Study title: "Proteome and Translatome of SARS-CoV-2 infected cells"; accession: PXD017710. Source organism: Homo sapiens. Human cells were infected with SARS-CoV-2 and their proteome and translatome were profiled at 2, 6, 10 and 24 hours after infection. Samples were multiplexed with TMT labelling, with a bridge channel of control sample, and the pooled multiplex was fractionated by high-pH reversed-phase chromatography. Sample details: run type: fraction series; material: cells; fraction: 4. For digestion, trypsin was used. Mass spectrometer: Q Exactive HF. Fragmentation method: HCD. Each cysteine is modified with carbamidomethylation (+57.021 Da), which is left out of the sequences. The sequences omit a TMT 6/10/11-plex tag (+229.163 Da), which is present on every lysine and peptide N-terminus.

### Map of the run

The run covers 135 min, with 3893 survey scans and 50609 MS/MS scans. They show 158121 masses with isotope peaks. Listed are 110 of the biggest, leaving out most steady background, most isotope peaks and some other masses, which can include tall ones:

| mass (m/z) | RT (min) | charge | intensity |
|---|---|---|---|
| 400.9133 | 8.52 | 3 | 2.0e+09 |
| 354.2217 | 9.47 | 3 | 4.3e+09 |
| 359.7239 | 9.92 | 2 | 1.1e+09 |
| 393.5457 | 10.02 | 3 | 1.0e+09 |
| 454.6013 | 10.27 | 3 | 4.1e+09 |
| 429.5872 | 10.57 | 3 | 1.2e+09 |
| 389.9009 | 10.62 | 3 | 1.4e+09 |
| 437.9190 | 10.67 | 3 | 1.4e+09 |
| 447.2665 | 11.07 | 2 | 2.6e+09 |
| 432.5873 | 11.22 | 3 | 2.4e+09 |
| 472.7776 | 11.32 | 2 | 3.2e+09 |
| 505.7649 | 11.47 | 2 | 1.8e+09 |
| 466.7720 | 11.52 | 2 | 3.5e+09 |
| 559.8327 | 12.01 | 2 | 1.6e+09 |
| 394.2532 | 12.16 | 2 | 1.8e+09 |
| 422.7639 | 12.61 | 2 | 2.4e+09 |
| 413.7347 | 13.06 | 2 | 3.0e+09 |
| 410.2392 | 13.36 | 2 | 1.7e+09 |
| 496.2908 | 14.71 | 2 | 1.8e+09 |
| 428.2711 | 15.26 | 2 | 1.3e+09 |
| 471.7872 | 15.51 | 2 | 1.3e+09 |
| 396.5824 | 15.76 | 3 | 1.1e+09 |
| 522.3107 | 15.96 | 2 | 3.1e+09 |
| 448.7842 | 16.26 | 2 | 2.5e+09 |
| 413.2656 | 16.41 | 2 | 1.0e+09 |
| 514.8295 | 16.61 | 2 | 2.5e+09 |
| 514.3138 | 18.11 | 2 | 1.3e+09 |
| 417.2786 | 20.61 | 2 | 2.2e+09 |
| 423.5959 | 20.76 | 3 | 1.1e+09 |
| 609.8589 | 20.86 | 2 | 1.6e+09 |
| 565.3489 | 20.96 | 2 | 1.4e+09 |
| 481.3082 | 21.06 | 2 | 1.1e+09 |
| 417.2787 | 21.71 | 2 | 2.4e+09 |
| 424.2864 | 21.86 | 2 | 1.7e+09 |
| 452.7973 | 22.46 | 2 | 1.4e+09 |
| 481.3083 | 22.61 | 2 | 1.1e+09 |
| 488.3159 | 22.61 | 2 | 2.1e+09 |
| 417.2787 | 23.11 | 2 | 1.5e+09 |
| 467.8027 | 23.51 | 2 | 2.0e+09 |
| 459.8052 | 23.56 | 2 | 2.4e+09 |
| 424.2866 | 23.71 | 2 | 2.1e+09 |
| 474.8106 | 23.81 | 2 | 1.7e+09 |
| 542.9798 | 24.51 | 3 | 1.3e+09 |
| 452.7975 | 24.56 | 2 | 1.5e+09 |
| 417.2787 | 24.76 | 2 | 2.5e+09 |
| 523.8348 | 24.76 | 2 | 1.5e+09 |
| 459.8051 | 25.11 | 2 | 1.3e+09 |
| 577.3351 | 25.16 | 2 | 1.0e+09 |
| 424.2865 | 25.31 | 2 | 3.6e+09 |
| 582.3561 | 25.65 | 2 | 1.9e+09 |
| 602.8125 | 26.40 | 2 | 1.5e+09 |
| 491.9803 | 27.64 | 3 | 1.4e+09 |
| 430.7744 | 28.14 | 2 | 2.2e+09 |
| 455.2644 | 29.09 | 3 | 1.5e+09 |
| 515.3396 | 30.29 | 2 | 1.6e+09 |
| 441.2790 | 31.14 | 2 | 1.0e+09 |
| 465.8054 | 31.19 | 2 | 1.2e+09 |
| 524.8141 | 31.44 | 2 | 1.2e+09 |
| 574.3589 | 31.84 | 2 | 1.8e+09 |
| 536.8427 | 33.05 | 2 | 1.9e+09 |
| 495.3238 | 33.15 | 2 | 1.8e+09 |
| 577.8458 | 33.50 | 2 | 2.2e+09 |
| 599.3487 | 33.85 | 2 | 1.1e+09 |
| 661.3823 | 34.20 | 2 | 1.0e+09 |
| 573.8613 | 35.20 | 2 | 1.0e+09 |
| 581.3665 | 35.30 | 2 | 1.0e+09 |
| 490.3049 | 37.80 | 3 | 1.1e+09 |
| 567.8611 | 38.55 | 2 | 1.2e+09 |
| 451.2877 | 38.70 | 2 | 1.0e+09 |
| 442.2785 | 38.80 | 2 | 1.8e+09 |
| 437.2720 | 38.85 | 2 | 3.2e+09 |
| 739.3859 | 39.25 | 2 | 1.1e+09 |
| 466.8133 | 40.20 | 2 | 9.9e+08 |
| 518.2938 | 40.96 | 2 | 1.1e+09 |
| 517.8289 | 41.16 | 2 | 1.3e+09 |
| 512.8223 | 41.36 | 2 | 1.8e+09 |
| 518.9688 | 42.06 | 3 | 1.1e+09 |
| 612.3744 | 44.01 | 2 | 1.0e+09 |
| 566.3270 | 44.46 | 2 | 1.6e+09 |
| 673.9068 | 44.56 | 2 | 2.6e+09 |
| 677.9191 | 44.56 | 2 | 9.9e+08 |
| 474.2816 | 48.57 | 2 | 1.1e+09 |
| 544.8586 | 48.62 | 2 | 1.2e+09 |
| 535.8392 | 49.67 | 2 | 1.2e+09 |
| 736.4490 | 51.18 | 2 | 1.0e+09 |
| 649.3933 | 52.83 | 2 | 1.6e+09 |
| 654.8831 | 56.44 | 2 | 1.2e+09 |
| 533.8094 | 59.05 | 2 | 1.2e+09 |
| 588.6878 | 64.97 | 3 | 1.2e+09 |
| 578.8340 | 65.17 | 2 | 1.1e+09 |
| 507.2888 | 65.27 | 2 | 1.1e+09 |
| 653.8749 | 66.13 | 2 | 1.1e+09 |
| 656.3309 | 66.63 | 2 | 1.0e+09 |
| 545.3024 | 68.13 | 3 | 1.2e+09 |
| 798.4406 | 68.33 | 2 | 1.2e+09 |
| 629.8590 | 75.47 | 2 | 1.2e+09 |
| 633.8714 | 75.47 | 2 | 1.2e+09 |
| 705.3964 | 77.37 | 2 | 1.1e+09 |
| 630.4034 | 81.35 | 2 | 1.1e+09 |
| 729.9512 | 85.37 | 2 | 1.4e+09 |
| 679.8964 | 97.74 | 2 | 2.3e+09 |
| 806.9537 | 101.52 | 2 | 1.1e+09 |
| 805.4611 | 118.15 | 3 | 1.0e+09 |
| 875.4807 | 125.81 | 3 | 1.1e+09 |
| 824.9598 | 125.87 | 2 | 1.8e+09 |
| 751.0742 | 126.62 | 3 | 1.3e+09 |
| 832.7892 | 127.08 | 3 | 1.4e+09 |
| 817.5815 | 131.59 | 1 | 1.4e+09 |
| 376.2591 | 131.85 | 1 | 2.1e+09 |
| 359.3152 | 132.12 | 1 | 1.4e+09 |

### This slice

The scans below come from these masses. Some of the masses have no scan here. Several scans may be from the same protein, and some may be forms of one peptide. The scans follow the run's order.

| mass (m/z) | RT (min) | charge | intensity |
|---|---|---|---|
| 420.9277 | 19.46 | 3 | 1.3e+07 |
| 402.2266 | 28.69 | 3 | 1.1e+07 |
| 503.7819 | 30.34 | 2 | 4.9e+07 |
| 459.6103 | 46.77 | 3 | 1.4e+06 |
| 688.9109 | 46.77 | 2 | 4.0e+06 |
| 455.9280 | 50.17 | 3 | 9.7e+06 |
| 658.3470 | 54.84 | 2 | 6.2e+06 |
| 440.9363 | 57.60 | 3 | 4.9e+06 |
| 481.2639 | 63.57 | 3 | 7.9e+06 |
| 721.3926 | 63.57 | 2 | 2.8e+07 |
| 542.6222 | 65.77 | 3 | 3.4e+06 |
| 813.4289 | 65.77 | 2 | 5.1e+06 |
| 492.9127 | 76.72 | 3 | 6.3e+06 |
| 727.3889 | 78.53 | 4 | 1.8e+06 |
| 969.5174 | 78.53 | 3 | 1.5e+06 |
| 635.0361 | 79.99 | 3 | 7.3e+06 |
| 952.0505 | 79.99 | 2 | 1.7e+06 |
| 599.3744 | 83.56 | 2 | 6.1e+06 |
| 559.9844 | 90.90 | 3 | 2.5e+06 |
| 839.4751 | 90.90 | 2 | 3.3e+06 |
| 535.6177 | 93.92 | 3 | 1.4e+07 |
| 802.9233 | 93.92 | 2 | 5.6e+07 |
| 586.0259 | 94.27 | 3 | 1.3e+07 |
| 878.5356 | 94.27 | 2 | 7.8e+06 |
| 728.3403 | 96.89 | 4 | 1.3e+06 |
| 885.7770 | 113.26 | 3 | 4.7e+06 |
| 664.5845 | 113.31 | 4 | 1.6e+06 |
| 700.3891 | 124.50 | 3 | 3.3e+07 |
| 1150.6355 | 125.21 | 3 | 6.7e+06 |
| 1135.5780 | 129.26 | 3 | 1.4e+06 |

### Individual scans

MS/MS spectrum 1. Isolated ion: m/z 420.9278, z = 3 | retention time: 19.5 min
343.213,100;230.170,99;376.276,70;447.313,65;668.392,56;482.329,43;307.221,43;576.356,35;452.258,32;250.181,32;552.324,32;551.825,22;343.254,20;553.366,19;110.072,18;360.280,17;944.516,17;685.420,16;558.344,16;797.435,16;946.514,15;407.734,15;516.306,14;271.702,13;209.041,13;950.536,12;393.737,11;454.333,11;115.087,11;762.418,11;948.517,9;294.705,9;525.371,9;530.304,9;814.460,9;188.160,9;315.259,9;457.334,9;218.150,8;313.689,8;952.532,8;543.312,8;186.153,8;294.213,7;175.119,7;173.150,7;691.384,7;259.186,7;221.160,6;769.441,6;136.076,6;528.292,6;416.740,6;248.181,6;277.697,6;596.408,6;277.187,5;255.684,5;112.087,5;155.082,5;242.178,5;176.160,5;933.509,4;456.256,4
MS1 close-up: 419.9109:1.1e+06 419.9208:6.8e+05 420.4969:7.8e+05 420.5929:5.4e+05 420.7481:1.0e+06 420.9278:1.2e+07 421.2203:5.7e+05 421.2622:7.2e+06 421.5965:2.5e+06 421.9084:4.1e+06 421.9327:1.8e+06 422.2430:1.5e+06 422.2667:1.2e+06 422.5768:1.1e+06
Best hit: LRADEAK, probability 99%
Peak assignments:
* 376.276 = y1
* 447.313 = y2
* 576.356 = y3
* 691.384 = y4
* 762.418 = y5
* 343.254 = b1
* 250.181 = b2 2+
* 685.420 = b4
* 343.213 = b4 2+
* 814.460 = b5
* 407.734 = b5 2+
* 558.344 = y3-H2O
* 482.329 = b2-NH3
* 553.366 = b3-NH3
* 277.187 = b3-NH3 2+
* 668.392 = b4-NH3
* 797.435 = b5-NH3
* 315.259 = a1
* 112.087 = imm(R-NH3)
* 230.170 = tag ion

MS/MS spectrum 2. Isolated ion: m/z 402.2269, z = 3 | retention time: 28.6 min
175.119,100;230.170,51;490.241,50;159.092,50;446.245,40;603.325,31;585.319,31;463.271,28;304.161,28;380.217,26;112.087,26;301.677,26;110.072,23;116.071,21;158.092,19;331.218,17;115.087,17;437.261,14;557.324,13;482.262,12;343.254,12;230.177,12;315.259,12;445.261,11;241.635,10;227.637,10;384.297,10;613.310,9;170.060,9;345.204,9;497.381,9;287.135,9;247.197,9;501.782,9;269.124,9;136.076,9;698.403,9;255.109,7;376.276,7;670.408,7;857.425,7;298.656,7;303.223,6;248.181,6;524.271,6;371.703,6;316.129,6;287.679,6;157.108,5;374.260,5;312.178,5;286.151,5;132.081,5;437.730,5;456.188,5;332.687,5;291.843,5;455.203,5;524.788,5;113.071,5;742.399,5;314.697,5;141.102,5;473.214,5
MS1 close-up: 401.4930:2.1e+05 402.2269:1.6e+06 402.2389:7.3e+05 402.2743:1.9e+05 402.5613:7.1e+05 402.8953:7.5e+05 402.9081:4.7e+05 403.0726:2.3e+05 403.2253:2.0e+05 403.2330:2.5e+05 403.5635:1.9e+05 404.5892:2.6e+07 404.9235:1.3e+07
Best hit: TDRLWER, probability 99%
Peak assignments:
* 175.119 = y1
* 304.161 = y2
* 490.241 = y3
* 603.325 = y4
* 380.217 = y5 2+
* 437.730 = y6 2+
* 331.218 = b1
* 446.245 = b2
* 301.677 = b3 2+
* 157.108 = y1-H2O
* 158.092 = y1-NH3
* 286.151 = y2-H2O
* 287.135 = y2-NH3
* 473.214 = y3-NH3
* 742.399 = y5-NH3
* 371.703 = y5-NH3 2+
* 857.425 = y6-NH3
* 585.319 = b3-NH3
* 698.403 = b4-NH3
* 303.223 = a1
* 316.129 = int WE
* 112.087 = imm(R-NH3)
* 159.092 = imm(W)
* 230.170 = tag ion

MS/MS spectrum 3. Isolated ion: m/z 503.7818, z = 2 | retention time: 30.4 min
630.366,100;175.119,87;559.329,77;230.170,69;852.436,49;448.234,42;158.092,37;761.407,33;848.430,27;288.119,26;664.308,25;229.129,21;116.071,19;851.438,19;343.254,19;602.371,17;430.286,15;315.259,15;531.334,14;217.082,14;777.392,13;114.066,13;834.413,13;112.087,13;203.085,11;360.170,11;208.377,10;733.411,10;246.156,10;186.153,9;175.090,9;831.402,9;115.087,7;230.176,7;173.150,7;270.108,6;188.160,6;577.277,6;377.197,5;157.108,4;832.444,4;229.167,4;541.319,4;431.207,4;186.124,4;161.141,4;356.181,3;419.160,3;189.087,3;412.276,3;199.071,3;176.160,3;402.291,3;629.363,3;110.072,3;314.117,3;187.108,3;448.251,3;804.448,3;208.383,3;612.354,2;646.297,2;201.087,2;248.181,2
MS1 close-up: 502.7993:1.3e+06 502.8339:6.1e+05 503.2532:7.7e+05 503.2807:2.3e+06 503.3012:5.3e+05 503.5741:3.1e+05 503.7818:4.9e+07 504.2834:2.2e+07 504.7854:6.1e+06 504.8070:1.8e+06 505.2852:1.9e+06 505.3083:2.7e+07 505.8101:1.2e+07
Best hit: LSEAMAR, probability 99%
Peak assignments:
* 175.119 = y1
* 246.156 = y2
* 377.197 = y3
* 448.234 = y4
* 577.277 = y5
* 664.308 = y6
* 343.254 = b1
* 430.286 = b2
* 559.329 = b3
* 630.366 = b4
* 761.407 = b5
* 832.444 = b6
* 157.108 = y1-H2O
* 158.092 = y1-NH3
* 229.129 = y2-NH3
* 360.170 = y3-NH3
* 431.207 = y4-NH3
* 646.297 = y6-H2O
* 412.276 = b2-H2O
* 541.319 = b3-H2O
* 612.354 = b4-H2O
* 315.259 = a1
* 402.291 = a2
* 531.334 = a3
* 602.371 = a4
* 733.411 = a5
* 804.448 = a6
* 175.090 = int AM-CO
* 189.087 = int SE-CO
* 199.071 = int SE-H2O
* 201.087 = int EA
* 203.085 = int AM
* 217.082 = int SE
* 270.108 = int SEA-H2O
* 288.119 = int SEA
* 419.160 = int SEAM
* 112.087 = imm(R-NH3)
* 230.170 = tag ion

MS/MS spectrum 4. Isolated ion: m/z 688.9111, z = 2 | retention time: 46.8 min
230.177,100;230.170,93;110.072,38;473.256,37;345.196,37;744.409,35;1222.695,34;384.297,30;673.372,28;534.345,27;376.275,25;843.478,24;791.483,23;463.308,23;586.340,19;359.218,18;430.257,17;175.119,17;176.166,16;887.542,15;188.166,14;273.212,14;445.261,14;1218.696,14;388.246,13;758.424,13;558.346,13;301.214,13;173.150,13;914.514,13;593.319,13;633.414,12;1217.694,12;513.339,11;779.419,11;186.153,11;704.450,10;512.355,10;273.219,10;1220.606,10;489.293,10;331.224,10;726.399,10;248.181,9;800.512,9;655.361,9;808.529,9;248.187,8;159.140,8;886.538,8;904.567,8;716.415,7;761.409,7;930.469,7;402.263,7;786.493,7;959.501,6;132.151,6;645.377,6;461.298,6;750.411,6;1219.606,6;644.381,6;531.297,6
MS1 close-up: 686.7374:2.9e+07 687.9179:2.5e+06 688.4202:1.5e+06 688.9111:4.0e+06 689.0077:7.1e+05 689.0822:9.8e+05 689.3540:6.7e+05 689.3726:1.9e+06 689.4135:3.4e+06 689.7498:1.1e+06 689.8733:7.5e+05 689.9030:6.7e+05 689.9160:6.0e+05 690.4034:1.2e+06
Best hit: DQLSAVASK, probability 99%
Peak assignments:
* 376.275 = y1
* 463.308 = y2
* 534.345 = y3
* 633.414 = y4
* 704.450 = y5
* 791.483 = y6
* 904.567 = y7
* 345.196 = b1
* 473.256 = b2
* 586.340 = b3
* 673.372 = b4
* 744.409 = b5
* 843.478 = b6
* 914.514 = b7
* 887.542 = y7-NH3
* 655.361 = b4-H2O
* 726.399 = b5-H2O
* 445.261 = a2
* 558.346 = a3
* 645.377 = a4
* 716.415 = a5
* 230.170 = tag ion

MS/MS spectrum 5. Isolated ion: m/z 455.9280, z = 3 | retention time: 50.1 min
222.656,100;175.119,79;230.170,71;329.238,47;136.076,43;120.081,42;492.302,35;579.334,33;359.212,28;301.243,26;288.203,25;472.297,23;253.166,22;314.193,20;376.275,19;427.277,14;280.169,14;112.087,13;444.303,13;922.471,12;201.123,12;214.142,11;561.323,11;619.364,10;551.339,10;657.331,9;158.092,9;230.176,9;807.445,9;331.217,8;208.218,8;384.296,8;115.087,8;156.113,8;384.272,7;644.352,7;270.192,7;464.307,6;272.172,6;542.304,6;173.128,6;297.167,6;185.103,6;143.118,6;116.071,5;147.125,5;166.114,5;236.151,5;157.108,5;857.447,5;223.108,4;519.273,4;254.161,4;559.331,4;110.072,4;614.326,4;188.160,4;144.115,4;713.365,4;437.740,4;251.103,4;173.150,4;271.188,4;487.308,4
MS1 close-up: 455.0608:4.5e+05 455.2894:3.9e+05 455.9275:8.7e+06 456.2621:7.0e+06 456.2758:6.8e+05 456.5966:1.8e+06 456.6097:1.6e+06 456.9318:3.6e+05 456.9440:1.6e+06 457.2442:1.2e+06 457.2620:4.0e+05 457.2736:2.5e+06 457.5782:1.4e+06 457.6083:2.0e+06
Best hit: VYSLDDIRR, probability 99%
Peak assignments:
* 175.119 = y1
* 331.217 = y2
* 166.114 = y2 2+
* 444.303 = y3
* 222.656 = y3 2+
* 559.331 = y4
* 280.169 = y4 2+
* 437.740 = y7 2+
* 519.273 = y8 2+
* 329.238 = b1
* 492.302 = b2
* 579.334 = b3
* 807.445 = b5
* 922.471 = b6
* 157.108 = y1-H2O
* 158.092 = y1-NH3
* 314.193 = y2-NH3
* 427.277 = y3-NH3
* 214.142 = y3-NH3 2+
* 542.304 = y4-NH3
* 657.331 = y5-NH3
* 857.447 = y7-NH3
* 561.323 = b3-H2O
* 301.243 = a1
* 464.307 = a2
* 551.339 = a3
* 173.128 = int SL-CO
* 201.123 = int SL
* 223.108 = int YS-CO
* 251.103 = int YS
* 270.192 = int IR
* 112.087 = imm(R-NH3)
* 136.076 = imm(Y)
* 230.170 = tag ion

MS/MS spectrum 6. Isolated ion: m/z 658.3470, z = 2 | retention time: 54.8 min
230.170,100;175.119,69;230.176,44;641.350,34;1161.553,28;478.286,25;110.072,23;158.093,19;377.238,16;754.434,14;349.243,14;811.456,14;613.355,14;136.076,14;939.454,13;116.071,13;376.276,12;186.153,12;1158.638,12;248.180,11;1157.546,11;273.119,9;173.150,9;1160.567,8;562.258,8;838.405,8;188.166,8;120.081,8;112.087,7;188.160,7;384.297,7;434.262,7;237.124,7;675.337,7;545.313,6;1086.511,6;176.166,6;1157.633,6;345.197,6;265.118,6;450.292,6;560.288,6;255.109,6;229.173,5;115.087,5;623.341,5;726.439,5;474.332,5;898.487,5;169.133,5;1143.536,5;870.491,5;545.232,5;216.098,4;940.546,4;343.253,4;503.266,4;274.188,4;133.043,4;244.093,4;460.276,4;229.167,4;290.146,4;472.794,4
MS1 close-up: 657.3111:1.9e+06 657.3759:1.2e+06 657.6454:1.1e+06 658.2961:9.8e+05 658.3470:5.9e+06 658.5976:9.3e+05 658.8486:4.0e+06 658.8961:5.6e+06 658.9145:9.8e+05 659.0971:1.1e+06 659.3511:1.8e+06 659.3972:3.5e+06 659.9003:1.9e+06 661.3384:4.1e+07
Best hit: FTYLGSQDR, probability 99%
Peak assignments:
* 175.119 = y1
* 290.146 = y2
* 562.258 = y5
* 675.337 = y6
* 838.405 = y7
* 939.454 = y8
* 377.238 = b1
* 478.286 = b2
* 641.350 = b3
* 754.434 = b4
* 811.456 = b5
* 898.487 = b6
* 158.093 = y1-NH3
* 273.119 = y2-NH3
* 545.232 = y5-NH3
* 460.276 = b2-H2O
* 623.341 = b3-H2O
* 349.243 = a1
* 450.292 = a2
* 613.355 = a3
* 726.439 = a4
* 870.491 = a6
* 216.098 = int SQ
* 237.124 = int TY-CO
* 244.093 = int QD
* 265.118 = int TY
* 112.087 = imm(R-NH3)
* 120.081 = imm(F)
* 136.076 = imm(Y)
* 230.170 = tag ion

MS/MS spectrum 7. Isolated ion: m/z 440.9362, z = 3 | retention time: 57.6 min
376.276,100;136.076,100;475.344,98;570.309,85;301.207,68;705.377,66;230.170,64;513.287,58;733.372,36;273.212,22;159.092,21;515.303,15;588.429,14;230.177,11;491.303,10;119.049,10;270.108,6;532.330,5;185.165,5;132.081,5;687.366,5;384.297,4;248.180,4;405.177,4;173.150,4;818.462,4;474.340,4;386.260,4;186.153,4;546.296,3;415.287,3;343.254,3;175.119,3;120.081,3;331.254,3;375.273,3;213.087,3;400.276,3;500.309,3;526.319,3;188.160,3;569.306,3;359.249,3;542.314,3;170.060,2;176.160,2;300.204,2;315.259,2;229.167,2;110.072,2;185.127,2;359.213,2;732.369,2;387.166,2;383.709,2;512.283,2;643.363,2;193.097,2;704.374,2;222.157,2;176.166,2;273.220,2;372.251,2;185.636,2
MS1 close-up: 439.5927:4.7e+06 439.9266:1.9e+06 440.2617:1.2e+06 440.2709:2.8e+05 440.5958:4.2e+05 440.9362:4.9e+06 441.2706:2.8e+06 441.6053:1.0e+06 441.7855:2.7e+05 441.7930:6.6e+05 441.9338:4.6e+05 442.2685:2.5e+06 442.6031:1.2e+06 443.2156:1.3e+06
Best hit: APDGYIVK, probability 99%
Peak assignments:
* 376.276 = y1
* 475.344 = y2
* 588.429 = y3
* 301.207 = b1
* 513.287 = b3
* 570.309 = b4
* 733.372 = b5
* 359.249 = y1-NH3
* 273.212 = a1
* 542.314 = a4
* 705.377 = a5
* 213.087 = int PD
* 270.108 = int PDG
* 136.076 = imm(Y)
* 230.170 = tag ion

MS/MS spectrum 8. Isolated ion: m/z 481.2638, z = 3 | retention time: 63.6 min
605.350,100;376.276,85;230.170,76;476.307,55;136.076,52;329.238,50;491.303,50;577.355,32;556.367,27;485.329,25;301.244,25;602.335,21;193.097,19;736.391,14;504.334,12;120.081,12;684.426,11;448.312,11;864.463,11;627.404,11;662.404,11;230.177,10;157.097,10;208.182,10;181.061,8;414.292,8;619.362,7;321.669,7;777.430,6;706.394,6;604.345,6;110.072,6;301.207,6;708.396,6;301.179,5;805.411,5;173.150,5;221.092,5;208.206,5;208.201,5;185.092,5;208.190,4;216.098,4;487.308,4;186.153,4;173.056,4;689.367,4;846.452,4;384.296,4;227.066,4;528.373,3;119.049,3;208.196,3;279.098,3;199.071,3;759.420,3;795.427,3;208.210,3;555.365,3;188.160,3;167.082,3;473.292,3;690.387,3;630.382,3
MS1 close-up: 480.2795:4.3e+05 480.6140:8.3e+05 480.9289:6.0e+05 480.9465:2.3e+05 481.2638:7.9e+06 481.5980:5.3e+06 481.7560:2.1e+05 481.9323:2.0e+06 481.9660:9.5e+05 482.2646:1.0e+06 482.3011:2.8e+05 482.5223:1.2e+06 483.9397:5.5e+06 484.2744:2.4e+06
Best hit: VFEMSQDK, probability 99%
Peak assignments:
* 376.276 = y1
* 491.303 = y2
* 619.362 = y3
* 706.394 = y4
* 329.238 = b1
* 476.307 = b2
* 605.350 = b3
* 736.391 = b4
* 473.292 = y2-H2O
* 602.335 = y3-NH3
* 301.179 = y3-H2O 2+
* 689.367 = y4-NH3
* 805.411 = b5-H2O
* 301.244 = a1
* 448.312 = a2
* 577.355 = a3
* 708.396 = a4
* 216.098 = int SQ
* 120.081 = imm(F)
* 230.170 = tag ion

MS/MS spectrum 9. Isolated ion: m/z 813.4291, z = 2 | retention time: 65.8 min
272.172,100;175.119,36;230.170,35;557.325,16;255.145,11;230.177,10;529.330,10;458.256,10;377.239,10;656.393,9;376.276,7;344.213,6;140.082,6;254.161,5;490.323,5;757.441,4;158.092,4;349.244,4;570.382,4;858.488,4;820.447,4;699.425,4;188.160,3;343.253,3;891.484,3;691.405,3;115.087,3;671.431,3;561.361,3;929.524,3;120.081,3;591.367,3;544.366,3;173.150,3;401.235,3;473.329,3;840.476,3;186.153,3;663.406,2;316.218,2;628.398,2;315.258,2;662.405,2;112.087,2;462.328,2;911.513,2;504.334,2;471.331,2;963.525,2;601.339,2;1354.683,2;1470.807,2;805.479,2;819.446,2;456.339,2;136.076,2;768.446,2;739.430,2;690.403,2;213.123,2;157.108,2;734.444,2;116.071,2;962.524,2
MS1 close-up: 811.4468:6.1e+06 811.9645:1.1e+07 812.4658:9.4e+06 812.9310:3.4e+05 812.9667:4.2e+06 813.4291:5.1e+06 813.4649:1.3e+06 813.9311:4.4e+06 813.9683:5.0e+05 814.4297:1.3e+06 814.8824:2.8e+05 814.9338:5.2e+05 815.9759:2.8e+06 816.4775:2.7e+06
Best hit: NGGVVTTAFYDPR, probability 99%
Peak assignments:
* 175.119 = y1
* 272.172 = y2
* 344.213 = b1
* 401.235 = b2
* 458.256 = b3
* 557.325 = b4
* 656.393 = b5
* 757.441 = b6
* 858.488 = b7
* 929.524 = b8
* 1354.683 = b11
* 157.108 = y1-H2O
* 158.092 = y1-NH3
* 254.161 = y2-H2O
* 255.145 = y2-NH3
* 739.430 = b6-H2O
* 840.476 = b7-H2O
* 911.513 = b8-H2O
* 316.218 = a1
* 529.330 = a4
* 628.398 = a5
* 112.087 = imm(R-NH3)
* 120.081 = imm(F)
* 136.076 = imm(Y)
* 230.170 = tag ion
Apparently also in the isolation window: FIAEEAAASGAK, 2+, precursor 811.96. Ions: y1 376.276, b2 490.323, y3 504.334, b3 561.361, y4 591.367, y5 662.405, b4 690.403, b5 819.446

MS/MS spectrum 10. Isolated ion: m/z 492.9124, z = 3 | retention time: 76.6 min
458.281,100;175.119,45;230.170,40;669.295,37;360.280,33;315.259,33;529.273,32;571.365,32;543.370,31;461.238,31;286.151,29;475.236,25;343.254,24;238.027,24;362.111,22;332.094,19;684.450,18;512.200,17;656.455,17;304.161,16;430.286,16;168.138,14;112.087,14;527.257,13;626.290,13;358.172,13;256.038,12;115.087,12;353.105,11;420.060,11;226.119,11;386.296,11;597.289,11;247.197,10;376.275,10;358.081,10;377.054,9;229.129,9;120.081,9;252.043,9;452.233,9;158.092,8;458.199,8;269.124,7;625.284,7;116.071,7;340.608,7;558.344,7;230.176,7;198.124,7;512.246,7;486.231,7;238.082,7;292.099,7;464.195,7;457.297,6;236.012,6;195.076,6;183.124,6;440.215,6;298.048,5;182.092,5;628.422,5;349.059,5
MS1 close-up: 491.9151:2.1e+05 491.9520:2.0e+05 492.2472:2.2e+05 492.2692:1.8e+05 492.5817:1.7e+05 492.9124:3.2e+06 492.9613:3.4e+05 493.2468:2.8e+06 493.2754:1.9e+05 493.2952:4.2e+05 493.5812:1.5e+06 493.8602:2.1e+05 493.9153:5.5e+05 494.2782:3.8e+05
Best hit: not identified

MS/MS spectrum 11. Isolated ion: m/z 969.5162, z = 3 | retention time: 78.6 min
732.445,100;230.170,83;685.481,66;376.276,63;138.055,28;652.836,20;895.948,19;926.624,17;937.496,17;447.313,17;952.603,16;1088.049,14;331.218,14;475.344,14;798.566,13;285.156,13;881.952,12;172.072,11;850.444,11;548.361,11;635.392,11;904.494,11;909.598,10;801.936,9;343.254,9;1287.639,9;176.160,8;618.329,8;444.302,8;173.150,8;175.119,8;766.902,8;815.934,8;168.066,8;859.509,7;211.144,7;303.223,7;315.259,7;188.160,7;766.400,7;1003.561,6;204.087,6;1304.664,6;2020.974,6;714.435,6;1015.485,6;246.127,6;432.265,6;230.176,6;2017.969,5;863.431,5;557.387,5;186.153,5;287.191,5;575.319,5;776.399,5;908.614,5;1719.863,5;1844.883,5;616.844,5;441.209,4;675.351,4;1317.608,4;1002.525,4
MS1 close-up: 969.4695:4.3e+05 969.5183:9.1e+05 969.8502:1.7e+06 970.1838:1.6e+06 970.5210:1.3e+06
Best hit: TTGEGTSLRGDINVCIVGDPSTAK, probability 99%
Peak assignments:
* 376.276 = y1
* 447.313 = y2
* 548.361 = y3
* 635.392 = y4
* 732.445 = y5
* 904.494 = y7
* 1003.561 = y8
* 801.936 = y13 2+
* 331.218 = b1
* 432.265 = b2
* 618.329 = b4
* 675.351 = b5
* 776.399 = b6
* 863.431 = b7
* 1304.664 = b11
* 652.836 = b11 2+
* 766.400 = b13 2+
* 815.934 = b14 2+
* 895.948 = b15 2+
* 1088.049 = b19 2+
* 714.435 = y5-H2O
* 850.444 = y14-H2O 2+
* 1287.639 = b11-NH3
* 303.223 = a1
* 230.170 = tag ion
* 766.902 = b13 2+ isotope

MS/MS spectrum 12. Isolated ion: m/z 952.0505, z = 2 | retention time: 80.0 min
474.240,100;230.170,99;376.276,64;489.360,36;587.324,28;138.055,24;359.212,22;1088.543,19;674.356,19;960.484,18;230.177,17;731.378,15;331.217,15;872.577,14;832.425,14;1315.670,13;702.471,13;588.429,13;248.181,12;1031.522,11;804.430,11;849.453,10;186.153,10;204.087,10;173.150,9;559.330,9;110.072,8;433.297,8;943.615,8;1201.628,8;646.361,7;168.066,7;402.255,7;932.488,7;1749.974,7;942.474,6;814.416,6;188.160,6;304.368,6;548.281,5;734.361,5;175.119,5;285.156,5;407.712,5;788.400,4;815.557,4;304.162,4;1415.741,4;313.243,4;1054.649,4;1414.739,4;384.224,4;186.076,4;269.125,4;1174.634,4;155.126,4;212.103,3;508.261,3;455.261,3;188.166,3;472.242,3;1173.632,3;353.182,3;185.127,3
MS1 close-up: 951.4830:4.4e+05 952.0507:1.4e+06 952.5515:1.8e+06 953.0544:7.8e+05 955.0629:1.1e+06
Best hit: EDLSGTQAGLNVIK, probability 99%
Peak assignments:
* 376.276 = y1
* 489.360 = y2
* 588.429 = y3
* 702.471 = y4
* 815.557 = y5
* 872.577 = y6
* 943.615 = y7
* 359.212 = b1
* 474.240 = b2
* 587.324 = b3
* 674.356 = b4
* 731.378 = b5
* 832.425 = b6
* 960.484 = b7
* 1031.522 = b8
* 1088.543 = b9
* 1201.628 = b10
* 1315.670 = b11
* 1414.739 = b12
* 1054.649 = y8-NH3
* 814.416 = b6-H2O
* 942.474 = b7-H2O
* 331.217 = a1
* 559.330 = a3
* 646.361 = a4
* 804.430 = a6
* 932.488 = a7
* 1173.632 = a10
* 285.156 = int GLN
* 384.224 = int GLNV
* 230.170 = tag ion
* 1174.634 = a10 isotope
* 1415.741 = b12 isotope

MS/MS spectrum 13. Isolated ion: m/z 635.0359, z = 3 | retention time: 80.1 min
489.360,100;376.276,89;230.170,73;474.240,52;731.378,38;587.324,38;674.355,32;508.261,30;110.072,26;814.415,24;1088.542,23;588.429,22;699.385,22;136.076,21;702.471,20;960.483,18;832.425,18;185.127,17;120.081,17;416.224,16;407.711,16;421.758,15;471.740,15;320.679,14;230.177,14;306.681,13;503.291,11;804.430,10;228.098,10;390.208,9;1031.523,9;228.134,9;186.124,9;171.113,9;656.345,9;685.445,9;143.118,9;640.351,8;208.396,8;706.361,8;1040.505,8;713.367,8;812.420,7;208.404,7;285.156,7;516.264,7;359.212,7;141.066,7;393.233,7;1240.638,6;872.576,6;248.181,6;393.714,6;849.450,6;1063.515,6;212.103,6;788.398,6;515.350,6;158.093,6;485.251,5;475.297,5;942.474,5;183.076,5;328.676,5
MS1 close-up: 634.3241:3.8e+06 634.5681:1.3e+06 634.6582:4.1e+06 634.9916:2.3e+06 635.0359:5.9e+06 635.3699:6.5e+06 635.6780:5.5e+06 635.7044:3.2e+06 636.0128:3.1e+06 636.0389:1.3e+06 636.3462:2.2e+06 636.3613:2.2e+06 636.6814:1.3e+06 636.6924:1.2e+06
Same neutral mass as scan 12, in a different charge state and at about the same time. The peaks in common include scan 12's b7, b8, b9, y1, y2, y3, y4 and y6.
Best hit: EDLSGTQAGLNVIK, probability 99%
Peak assignments:
* 376.276 = y1
* 489.360 = y2
* 588.429 = y3
* 702.471 = y4
* 872.576 = y6
* 359.212 = b1
* 474.240 = b2
* 587.324 = b3
* 674.355 = b4
* 731.378 = b5
* 832.425 = b6
* 960.483 = b7
* 1031.523 = b8
* 1088.542 = b9
* 685.445 = y4-NH3
* 656.345 = b4-H2O
* 713.367 = b5-H2O
* 814.415 = b6-H2O
* 942.474 = b7-H2O
* 804.430 = a6
* 143.118 = int GL-CO
* 171.113 = int GL
* 228.134 = int LN
* 285.156 = int GLN
* 230.170 = tag ion

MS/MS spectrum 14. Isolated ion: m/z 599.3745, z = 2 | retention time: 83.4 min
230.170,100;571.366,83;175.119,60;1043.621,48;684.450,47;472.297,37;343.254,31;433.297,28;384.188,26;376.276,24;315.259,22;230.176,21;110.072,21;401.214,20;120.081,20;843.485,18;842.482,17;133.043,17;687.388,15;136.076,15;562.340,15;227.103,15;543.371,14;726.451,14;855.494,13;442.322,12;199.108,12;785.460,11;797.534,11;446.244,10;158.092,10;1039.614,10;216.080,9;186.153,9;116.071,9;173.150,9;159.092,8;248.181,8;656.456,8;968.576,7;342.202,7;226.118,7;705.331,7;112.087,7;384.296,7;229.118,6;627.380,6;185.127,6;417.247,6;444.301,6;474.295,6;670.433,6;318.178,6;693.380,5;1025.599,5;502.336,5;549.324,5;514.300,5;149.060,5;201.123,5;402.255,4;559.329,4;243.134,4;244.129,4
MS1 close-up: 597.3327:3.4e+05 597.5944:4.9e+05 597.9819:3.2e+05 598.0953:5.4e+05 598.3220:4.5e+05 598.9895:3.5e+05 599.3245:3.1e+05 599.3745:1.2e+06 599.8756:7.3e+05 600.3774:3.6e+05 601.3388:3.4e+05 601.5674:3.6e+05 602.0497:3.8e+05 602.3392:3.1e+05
Best hit: LEVIIPER, probability 99%
Peak assignments:
* 175.119 = y1
* 401.214 = y3
* 514.300 = y4
* 627.380 = y5
* 726.451 = y6
* 855.494 = y7
* 343.254 = b1
* 472.297 = b2
* 571.366 = b3
* 684.450 = b4
* 797.534 = b5
* 158.092 = y1-NH3
* 384.188 = y3-NH3
* 315.259 = a1
* 444.301 = a2
* 543.371 = a3
* 656.456 = a4
* 342.202 = int EVI
* 112.087 = imm(R-NH3)
* 230.170 = tag ion

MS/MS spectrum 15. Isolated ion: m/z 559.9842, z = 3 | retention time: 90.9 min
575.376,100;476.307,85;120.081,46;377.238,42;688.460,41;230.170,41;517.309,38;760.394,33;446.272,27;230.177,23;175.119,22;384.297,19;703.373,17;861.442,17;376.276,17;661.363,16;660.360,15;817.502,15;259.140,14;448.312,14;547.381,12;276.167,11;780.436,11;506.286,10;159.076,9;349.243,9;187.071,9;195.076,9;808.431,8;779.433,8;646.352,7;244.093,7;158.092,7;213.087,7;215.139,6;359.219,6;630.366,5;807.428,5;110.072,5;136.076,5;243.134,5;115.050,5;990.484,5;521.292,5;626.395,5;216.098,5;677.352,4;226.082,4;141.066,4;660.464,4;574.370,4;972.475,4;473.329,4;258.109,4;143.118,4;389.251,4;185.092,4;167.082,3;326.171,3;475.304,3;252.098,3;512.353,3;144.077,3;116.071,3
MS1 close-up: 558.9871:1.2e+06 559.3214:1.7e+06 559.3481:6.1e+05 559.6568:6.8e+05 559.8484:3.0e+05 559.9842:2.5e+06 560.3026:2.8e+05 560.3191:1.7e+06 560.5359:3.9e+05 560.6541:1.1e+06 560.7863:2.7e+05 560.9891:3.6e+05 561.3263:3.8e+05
Best hit: FVVLETGGEAGITR, probability 99%
Peak assignments:
* 175.119 = y1
* 276.167 = y2
* 389.251 = y3
* 446.272 = y4
* 517.309 = y5
* 646.352 = y6
* 703.373 = y7
* 760.394 = y8
* 861.442 = y9
* 990.484 = y10
* 377.238 = b1
* 476.307 = b2
* 575.376 = b3
* 688.460 = b4
* 817.502 = b5
* 158.092 = y1-NH3
* 259.140 = y2-NH3
* 972.475 = y10-H2O
* 349.243 = a1
* 448.312 = a2
* 547.381 = a3
* 660.464 = a4
* 115.050 = int GG
* 141.066 = int TG-H2O
* 159.076 = int TG
* 187.071 = int GE
* 215.139 = int IT
* 216.098 = int TGG
* 226.082 = int GGE-H2O
* 243.134 = int LE
* 244.093 = int GGE
* 258.109 = int GEA
* 120.081 = imm(F)
* 230.170 = tag ion

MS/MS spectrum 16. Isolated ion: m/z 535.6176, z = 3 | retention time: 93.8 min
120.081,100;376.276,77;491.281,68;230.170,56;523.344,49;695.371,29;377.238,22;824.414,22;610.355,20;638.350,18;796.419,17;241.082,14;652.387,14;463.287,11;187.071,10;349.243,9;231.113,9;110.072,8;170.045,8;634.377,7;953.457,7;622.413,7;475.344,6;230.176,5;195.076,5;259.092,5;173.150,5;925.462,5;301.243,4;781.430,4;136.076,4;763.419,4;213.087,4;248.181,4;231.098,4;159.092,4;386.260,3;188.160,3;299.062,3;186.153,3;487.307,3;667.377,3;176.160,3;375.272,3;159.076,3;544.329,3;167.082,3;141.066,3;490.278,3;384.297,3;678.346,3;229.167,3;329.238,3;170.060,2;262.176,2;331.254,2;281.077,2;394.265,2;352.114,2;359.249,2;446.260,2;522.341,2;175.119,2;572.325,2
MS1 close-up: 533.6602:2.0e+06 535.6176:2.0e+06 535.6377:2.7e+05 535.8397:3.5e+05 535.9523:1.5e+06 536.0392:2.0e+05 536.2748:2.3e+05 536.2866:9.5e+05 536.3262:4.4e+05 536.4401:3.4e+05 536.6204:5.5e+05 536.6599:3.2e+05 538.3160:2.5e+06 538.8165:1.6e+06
Best hit: FNFGEEEFK, probability 99%
Peak assignments:
* 376.276 = y1
* 523.344 = y2
* 262.176 = y2 2+
* 652.387 = y3
* 781.430 = y4
* 377.238 = b1
* 491.281 = b2
* 638.350 = b3
* 695.371 = b4
* 824.414 = b5
* 953.457 = b6
* 359.249 = y1-NH3
* 634.377 = y3-H2O
* 763.419 = y4-H2O
* 678.346 = b4-NH3
* 349.243 = a1
* 463.287 = a2
* 610.355 = a3
* 667.377 = a4
* 796.419 = a5
* 925.462 = a6
* 159.076 = int GE-CO
* 187.071 = int GE
* 231.098 = int EE-CO
* 241.082 = int EE-H2O
* 259.092 = int EE
* 120.081 = imm(F)
* 230.170 = tag ion

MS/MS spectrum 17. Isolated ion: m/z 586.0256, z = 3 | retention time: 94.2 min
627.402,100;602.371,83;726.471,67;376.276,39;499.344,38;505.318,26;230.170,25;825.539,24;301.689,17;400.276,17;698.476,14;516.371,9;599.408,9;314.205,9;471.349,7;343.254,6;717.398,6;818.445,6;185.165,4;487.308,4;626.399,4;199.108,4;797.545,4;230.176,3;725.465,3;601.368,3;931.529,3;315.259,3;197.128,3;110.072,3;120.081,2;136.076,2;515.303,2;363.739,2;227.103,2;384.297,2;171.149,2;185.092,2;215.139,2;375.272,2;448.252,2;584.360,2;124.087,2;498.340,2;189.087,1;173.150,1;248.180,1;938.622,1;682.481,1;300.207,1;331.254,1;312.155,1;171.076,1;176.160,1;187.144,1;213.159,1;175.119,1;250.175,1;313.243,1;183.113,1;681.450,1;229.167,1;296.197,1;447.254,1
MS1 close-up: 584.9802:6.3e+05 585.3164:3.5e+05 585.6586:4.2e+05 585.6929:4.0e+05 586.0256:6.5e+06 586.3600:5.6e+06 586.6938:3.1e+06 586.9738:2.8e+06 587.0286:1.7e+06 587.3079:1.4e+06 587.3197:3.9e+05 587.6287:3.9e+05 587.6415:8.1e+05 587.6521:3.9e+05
Best hit: LGVQVVITDPEK, probability 99%
Peak assignments:
* 376.276 = y1
* 505.318 = y2
* 602.371 = y3
* 301.689 = y3 2+
* 717.398 = y4
* 818.445 = y5
* 931.529 = y6
* 343.254 = b1
* 400.276 = b2
* 499.344 = b3
* 627.402 = b4
* 726.471 = b5
* 825.539 = b6
* 938.622 = b7
* 487.308 = y2-H2O
* 584.360 = y3-H2O
* 315.259 = a1
* 471.349 = a3
* 599.408 = a4
* 698.476 = a5
* 797.545 = a6
* 185.165 = int VI-CO
* 187.144 = int IT-CO
* 197.128 = int IT-H2O
* 199.108 = int PE-CO
* 213.159 = int VI
* 215.139 = int IT
* 227.103 = int PE
* 296.197 = int VIT-H2O
* 314.205 = int VIT
* 230.170 = tag ion

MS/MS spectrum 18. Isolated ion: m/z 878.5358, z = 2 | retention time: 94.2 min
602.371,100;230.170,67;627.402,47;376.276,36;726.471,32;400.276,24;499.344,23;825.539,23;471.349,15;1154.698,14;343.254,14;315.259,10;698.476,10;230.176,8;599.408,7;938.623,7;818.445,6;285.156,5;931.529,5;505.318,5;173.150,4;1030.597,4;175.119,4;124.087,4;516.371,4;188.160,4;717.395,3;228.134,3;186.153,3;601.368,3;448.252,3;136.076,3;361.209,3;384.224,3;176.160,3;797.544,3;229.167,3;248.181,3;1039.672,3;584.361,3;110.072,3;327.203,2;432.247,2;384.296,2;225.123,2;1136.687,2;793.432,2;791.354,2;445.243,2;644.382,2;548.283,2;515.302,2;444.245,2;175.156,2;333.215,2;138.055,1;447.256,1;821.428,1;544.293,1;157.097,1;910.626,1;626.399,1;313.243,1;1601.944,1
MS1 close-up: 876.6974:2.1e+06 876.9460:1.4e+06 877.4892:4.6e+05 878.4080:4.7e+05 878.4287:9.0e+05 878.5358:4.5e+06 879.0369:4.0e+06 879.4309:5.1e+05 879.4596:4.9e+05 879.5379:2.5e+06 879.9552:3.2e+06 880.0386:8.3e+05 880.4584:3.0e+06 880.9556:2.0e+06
Same neutral mass as scan 17, at another charge and at about the same time. Shared peaks include that scan's b6, b7, y1, y2, y3, y4, y5 and y6.
Best hit: LGVQVVITDPEK, probability 99%
Peak assignments:
* 376.276 = y1
* 505.318 = y2
* 602.371 = y3
* 717.395 = y4
* 818.445 = y5
* 931.529 = y6
* 1030.597 = y7
* 343.254 = b1
* 400.276 = b2
* 499.344 = b3
* 627.402 = b4
* 726.471 = b5
* 825.539 = b6
* 938.623 = b7
* 1039.672 = b8
* 1154.698 = b9
* 584.361 = y3-H2O
* 1136.687 = b9-H2O
* 315.259 = a1
* 471.349 = a3
* 599.408 = a4
* 698.476 = a5
* 797.544 = a6
* 910.626 = a7
* 157.097 = int GV
* 228.134 = int VQ
* 285.156 = int GVQ
* 327.203 = int VQV
* 384.224 = int GVQV
* 230.170 = tag ion

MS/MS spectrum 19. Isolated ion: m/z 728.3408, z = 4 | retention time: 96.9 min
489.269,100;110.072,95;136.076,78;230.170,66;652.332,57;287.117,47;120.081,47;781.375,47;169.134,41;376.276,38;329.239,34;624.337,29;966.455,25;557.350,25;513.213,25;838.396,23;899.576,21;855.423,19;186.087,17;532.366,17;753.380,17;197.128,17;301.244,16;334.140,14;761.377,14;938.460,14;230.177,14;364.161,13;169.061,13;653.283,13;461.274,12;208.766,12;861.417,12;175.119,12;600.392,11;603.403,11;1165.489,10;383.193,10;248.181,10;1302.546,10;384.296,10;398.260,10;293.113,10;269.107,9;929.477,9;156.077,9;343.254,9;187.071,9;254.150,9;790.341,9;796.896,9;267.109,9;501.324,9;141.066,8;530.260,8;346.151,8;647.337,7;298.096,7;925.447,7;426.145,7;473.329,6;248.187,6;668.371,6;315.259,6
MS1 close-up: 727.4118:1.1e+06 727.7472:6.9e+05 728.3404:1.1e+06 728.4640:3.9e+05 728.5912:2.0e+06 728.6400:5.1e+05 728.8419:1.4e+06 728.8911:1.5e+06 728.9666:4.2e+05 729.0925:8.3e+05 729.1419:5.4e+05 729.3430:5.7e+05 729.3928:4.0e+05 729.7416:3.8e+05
Best hit: VCYEGQPVGEFIHCLQNHPEHM, probability 90%
Peak assignments:
* 287.117 = y2
* 513.213 = y4
* 1165.489 = y9
* 1302.546 = y10
* 329.239 = b1
* 489.269 = b2
* 652.332 = b3
* 781.375 = b4
* 838.396 = b5
* 966.455 = b6
* 269.107 = y2-H2O
* 301.244 = a1
* 461.274 = a2
* 624.337 = a3
* 753.380 = a4
* 938.460 = a6
* 169.061 = int EG-H2O
* 169.134 = int PV-CO
* 186.087 = int GQ
* 187.071 = int EG
* 197.128 = int PV
* 254.150 = int PVG
* 267.109 = int EH
* 293.113 = int YE
* 298.096 = int HC
* 334.140 = int GEF
* 346.151 = int HPE-H2O
* 364.161 = int HPE
* 383.193 = int PVGE
* 530.260 = int PVGEF
* 110.072 = imm(H)
* 120.081 = imm(F)
* 136.076 = imm(Y)
* 230.170 = tag ion

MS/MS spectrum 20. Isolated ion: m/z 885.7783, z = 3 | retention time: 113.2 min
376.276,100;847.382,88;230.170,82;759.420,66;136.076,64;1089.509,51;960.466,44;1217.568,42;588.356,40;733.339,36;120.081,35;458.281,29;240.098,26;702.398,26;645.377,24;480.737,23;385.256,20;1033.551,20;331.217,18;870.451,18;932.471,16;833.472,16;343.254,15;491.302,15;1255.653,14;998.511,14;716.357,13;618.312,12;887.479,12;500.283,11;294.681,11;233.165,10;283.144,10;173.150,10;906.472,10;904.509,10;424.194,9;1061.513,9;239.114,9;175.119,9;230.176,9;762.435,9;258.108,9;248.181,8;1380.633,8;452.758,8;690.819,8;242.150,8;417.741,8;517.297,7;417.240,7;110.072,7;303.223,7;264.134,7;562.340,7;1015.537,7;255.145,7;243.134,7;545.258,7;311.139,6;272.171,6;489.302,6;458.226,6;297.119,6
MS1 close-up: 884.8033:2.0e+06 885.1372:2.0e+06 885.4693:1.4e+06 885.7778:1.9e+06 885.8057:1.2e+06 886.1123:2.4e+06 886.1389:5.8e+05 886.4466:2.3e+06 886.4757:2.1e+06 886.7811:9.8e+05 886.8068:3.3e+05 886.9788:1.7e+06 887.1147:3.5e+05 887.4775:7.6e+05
Best hit: IDCDNLEQYFIQQGGGPDK, probability 99%
Peak assignments:
* 376.276 = y1
* 491.302 = y2
* 588.356 = y3
* 294.681 = y3 2+
* 645.377 = y4
* 702.398 = y5
* 759.420 = y6
* 887.479 = y7
* 1015.537 = y8
* 343.254 = b1
* 458.281 = b2
* 618.312 = b3
* 733.339 = b4
* 847.382 = b5
* 960.466 = b6
* 1089.509 = b7
* 1217.568 = b8
* 1380.633 = b9
* 870.451 = y7-NH3
* 998.511 = y8-NH3
* 932.471 = a6
* 1061.513 = a7
* 240.098 = int EQ-H2O
* 242.150 = int IQ
* 243.134 = int LE
* 258.108 = int EQ
* 283.144 = int YF-CO
* 311.139 = int YF
* 120.081 = imm(F)
* 136.076 = imm(Y)
* 230.170 = tag ion
Apparently also in the isolation window: VVYGGGAAEISCALAVSQEADK, 3+, precursor 885.14. Ions: y3 562.340, b6 762.435, b7 833.472, b8 904.509, y6 906.472, b9 1033.551

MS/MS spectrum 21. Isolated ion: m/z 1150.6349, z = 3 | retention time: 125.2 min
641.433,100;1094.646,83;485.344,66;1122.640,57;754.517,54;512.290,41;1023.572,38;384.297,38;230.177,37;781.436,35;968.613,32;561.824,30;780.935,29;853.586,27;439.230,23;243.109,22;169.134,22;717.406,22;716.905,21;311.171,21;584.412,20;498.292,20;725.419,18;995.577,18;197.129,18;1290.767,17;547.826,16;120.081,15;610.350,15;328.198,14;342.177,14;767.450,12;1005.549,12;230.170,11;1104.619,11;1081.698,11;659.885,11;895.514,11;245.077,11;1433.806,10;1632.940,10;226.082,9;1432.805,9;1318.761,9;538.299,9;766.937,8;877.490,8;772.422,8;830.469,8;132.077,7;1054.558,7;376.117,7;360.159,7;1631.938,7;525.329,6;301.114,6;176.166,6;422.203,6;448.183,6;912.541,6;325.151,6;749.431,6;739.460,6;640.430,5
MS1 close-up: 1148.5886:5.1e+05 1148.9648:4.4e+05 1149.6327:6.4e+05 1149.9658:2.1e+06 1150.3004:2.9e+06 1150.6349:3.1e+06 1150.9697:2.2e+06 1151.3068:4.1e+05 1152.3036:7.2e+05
Best hit: ELMQTPNFRITVVQEVDTVEICGALK isolated at M+1, probability 35%; else PGGGSILVTQNNKAEYVQLVTELRM[Oxidation]TR isolated at M+1, probability 20%
Peak assignments (best match):
* 1433.806 = y11
* 717.406 = y11 2+
* 780.935 = b11 2+
* 830.469 = b12 2+
* 772.422 = b11-NH3 2+
* 120.081 = imm(F)
* 781.436 = b11 2+ isotope

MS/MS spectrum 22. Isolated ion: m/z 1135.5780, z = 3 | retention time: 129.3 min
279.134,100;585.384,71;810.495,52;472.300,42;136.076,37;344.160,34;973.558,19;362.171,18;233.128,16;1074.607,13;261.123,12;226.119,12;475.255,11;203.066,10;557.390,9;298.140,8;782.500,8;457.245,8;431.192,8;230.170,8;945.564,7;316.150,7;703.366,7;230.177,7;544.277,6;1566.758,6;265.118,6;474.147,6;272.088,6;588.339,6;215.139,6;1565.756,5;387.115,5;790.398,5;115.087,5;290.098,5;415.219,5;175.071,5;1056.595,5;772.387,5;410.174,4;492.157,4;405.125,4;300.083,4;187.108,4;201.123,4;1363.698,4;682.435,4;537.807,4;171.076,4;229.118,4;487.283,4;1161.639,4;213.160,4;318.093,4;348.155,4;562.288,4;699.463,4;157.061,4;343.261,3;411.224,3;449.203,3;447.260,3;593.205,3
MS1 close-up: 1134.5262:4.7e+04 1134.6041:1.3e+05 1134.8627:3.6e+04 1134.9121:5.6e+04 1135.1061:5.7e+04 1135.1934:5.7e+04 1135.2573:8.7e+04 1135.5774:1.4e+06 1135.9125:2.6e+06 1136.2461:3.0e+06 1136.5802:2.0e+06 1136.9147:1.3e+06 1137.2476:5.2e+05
Best hit: LELPQYTSSDSDVESPYTLIDSLVLMPY, probability 90%
Peak assignments:
* 279.134 = y2
* 410.174 = y3
* 472.300 = b2
* 585.384 = b3
* 682.435 = b4
* 810.495 = b5
* 973.558 = b6
* 1074.607 = b7
* 1161.639 = b8
* 1363.698 = b10
* 1565.756 = b12
* 261.123 = y2-H2O
* 1056.595 = b7-H2O
* 557.390 = a3
* 782.500 = a5
* 945.564 = a6
* 157.061 = int SS-H2O
* 175.071 = int SS
* 201.123 = int SL
* 203.066 = int SD
* 213.160 = int LV
* 215.139 = int TL
* 226.119 = int PQ
* 229.118 = int VE
* 265.118 = int YT
* 272.088 = int SSD-H2O
* 290.098 = int SSD
* 298.140 = int VES-H2O
* 300.083 = int DSD-H2O
* 316.150 = int VES
* 318.093 = int DSD
* 344.160 = int PYT-H2O
* 348.155 = int SPY
* 362.171 = int PYT
* 405.125 = int SDSD
* 415.219 = int DSLV
* 449.203 = int SPYT
* 475.255 = int PYTL
* 588.339 = int PYTLI
* 703.366 = int PYTLID
* 136.076 = imm(Y)
* 230.170 = tag ion
* 1566.758 = b12 isotope

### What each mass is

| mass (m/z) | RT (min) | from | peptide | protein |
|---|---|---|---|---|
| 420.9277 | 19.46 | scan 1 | LRADEAK | LAMB1 |
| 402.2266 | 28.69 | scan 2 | TDRLWER | DDX1 |
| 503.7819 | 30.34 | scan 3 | LSEAMAR | MCM6 |
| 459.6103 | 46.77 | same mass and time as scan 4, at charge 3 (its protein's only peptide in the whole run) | DQLSAVASK | COMMD9 (rests on one peptide) |
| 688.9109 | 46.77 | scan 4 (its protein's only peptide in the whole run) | DQLSAVASK | COMMD9 (rests on one peptide) |
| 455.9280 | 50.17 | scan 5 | VYSLDDIRR | MCM6 |
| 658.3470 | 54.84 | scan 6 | FTYLGSQDR | ZC3HAV1 |
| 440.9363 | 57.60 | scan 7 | APDGYIVK | DDX1 |
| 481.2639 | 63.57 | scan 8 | VFEMSQDK | MCM6 |
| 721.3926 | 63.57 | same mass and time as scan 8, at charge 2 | VFEMSQDK | MCM6 |
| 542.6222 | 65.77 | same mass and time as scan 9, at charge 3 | NGGVVTTAFYDPR | MRPL15 |
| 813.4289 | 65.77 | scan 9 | NGGVVTTAFYDPR | MRPL15 |
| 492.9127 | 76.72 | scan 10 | no label | - |
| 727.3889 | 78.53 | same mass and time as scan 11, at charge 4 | TTGEGTSLRGDINVCIVGDPSTAK | MCM6 |
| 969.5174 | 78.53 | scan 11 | TTGEGTSLRGDINVCIVGDPSTAK | MCM6 |
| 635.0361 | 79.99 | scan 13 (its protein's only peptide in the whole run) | EDLSGTQAGLNVIK | CFAP298 (rests on one peptide) |
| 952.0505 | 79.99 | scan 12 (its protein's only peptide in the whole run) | EDLSGTQAGLNVIK | CFAP298 (rests on one peptide) |
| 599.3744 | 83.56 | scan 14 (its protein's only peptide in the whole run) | LEVIIPER | UBE2T (rests on one peptide) |
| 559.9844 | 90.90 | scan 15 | FVVLETGGEAGITR | ZC3HAV1 |
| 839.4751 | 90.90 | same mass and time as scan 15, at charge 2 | FVVLETGGEAGITR | ZC3HAV1 |
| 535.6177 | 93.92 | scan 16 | FNFGEEEFK | DDX1 |
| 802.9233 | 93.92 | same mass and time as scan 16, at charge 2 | FNFGEEEFK | DDX1 |
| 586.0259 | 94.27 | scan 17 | LGVQVVITDPEK | TCP1 |
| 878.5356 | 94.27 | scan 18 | LGVQVVITDPEK | TCP1 |
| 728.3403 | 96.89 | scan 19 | VCYEGQPVGEFIHCLQNHPEHM | GPD1 |
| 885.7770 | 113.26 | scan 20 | IDCDNLEQYFIQQGGGPDK | DDX1 |
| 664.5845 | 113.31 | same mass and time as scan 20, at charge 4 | IDCDNLEQYFIQQGGGPDK | DDX1 |
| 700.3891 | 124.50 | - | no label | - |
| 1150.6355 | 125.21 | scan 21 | ELMQTPNFRITVVQEVDTVEICGALK isolated at M+1 (only a guess) | GPD1, if the peptide is right |
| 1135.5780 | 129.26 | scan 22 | LELPQYTSSDSDVESPYTLIDSLVLMPY | LAMB1 |

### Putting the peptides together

- Scans 1 and 22: 2 peptides of Laminin subunit beta-1 (LAMB1, P07942). These scans cover residues 682-709 and 1470-1476 of its 1786 residues.
- Scans 2, 7, 16 and 20: 4 peptides of ATP-dependent RNA helicase DDX1 (DDX1, Q92499). These scans cover residues 240-248, 261-268, 452-458 and 517-535 of its 740 residues.
- Scans 3, 5, 8 and 11: 4 peptides of DNA replication licensing factor MCM6 (MCM6, Q14566). These scans cover residues 337-344, 379-402, 566-574 and 627-633 of its 821 residues.
- Scans 6 and 15: 2 peptides of Zinc finger CCCH-type antiviral protein 1 (ZC3HAV1, Q7Z2W4). These scans cover residues 49-62 and 297-305 of its 902 residues.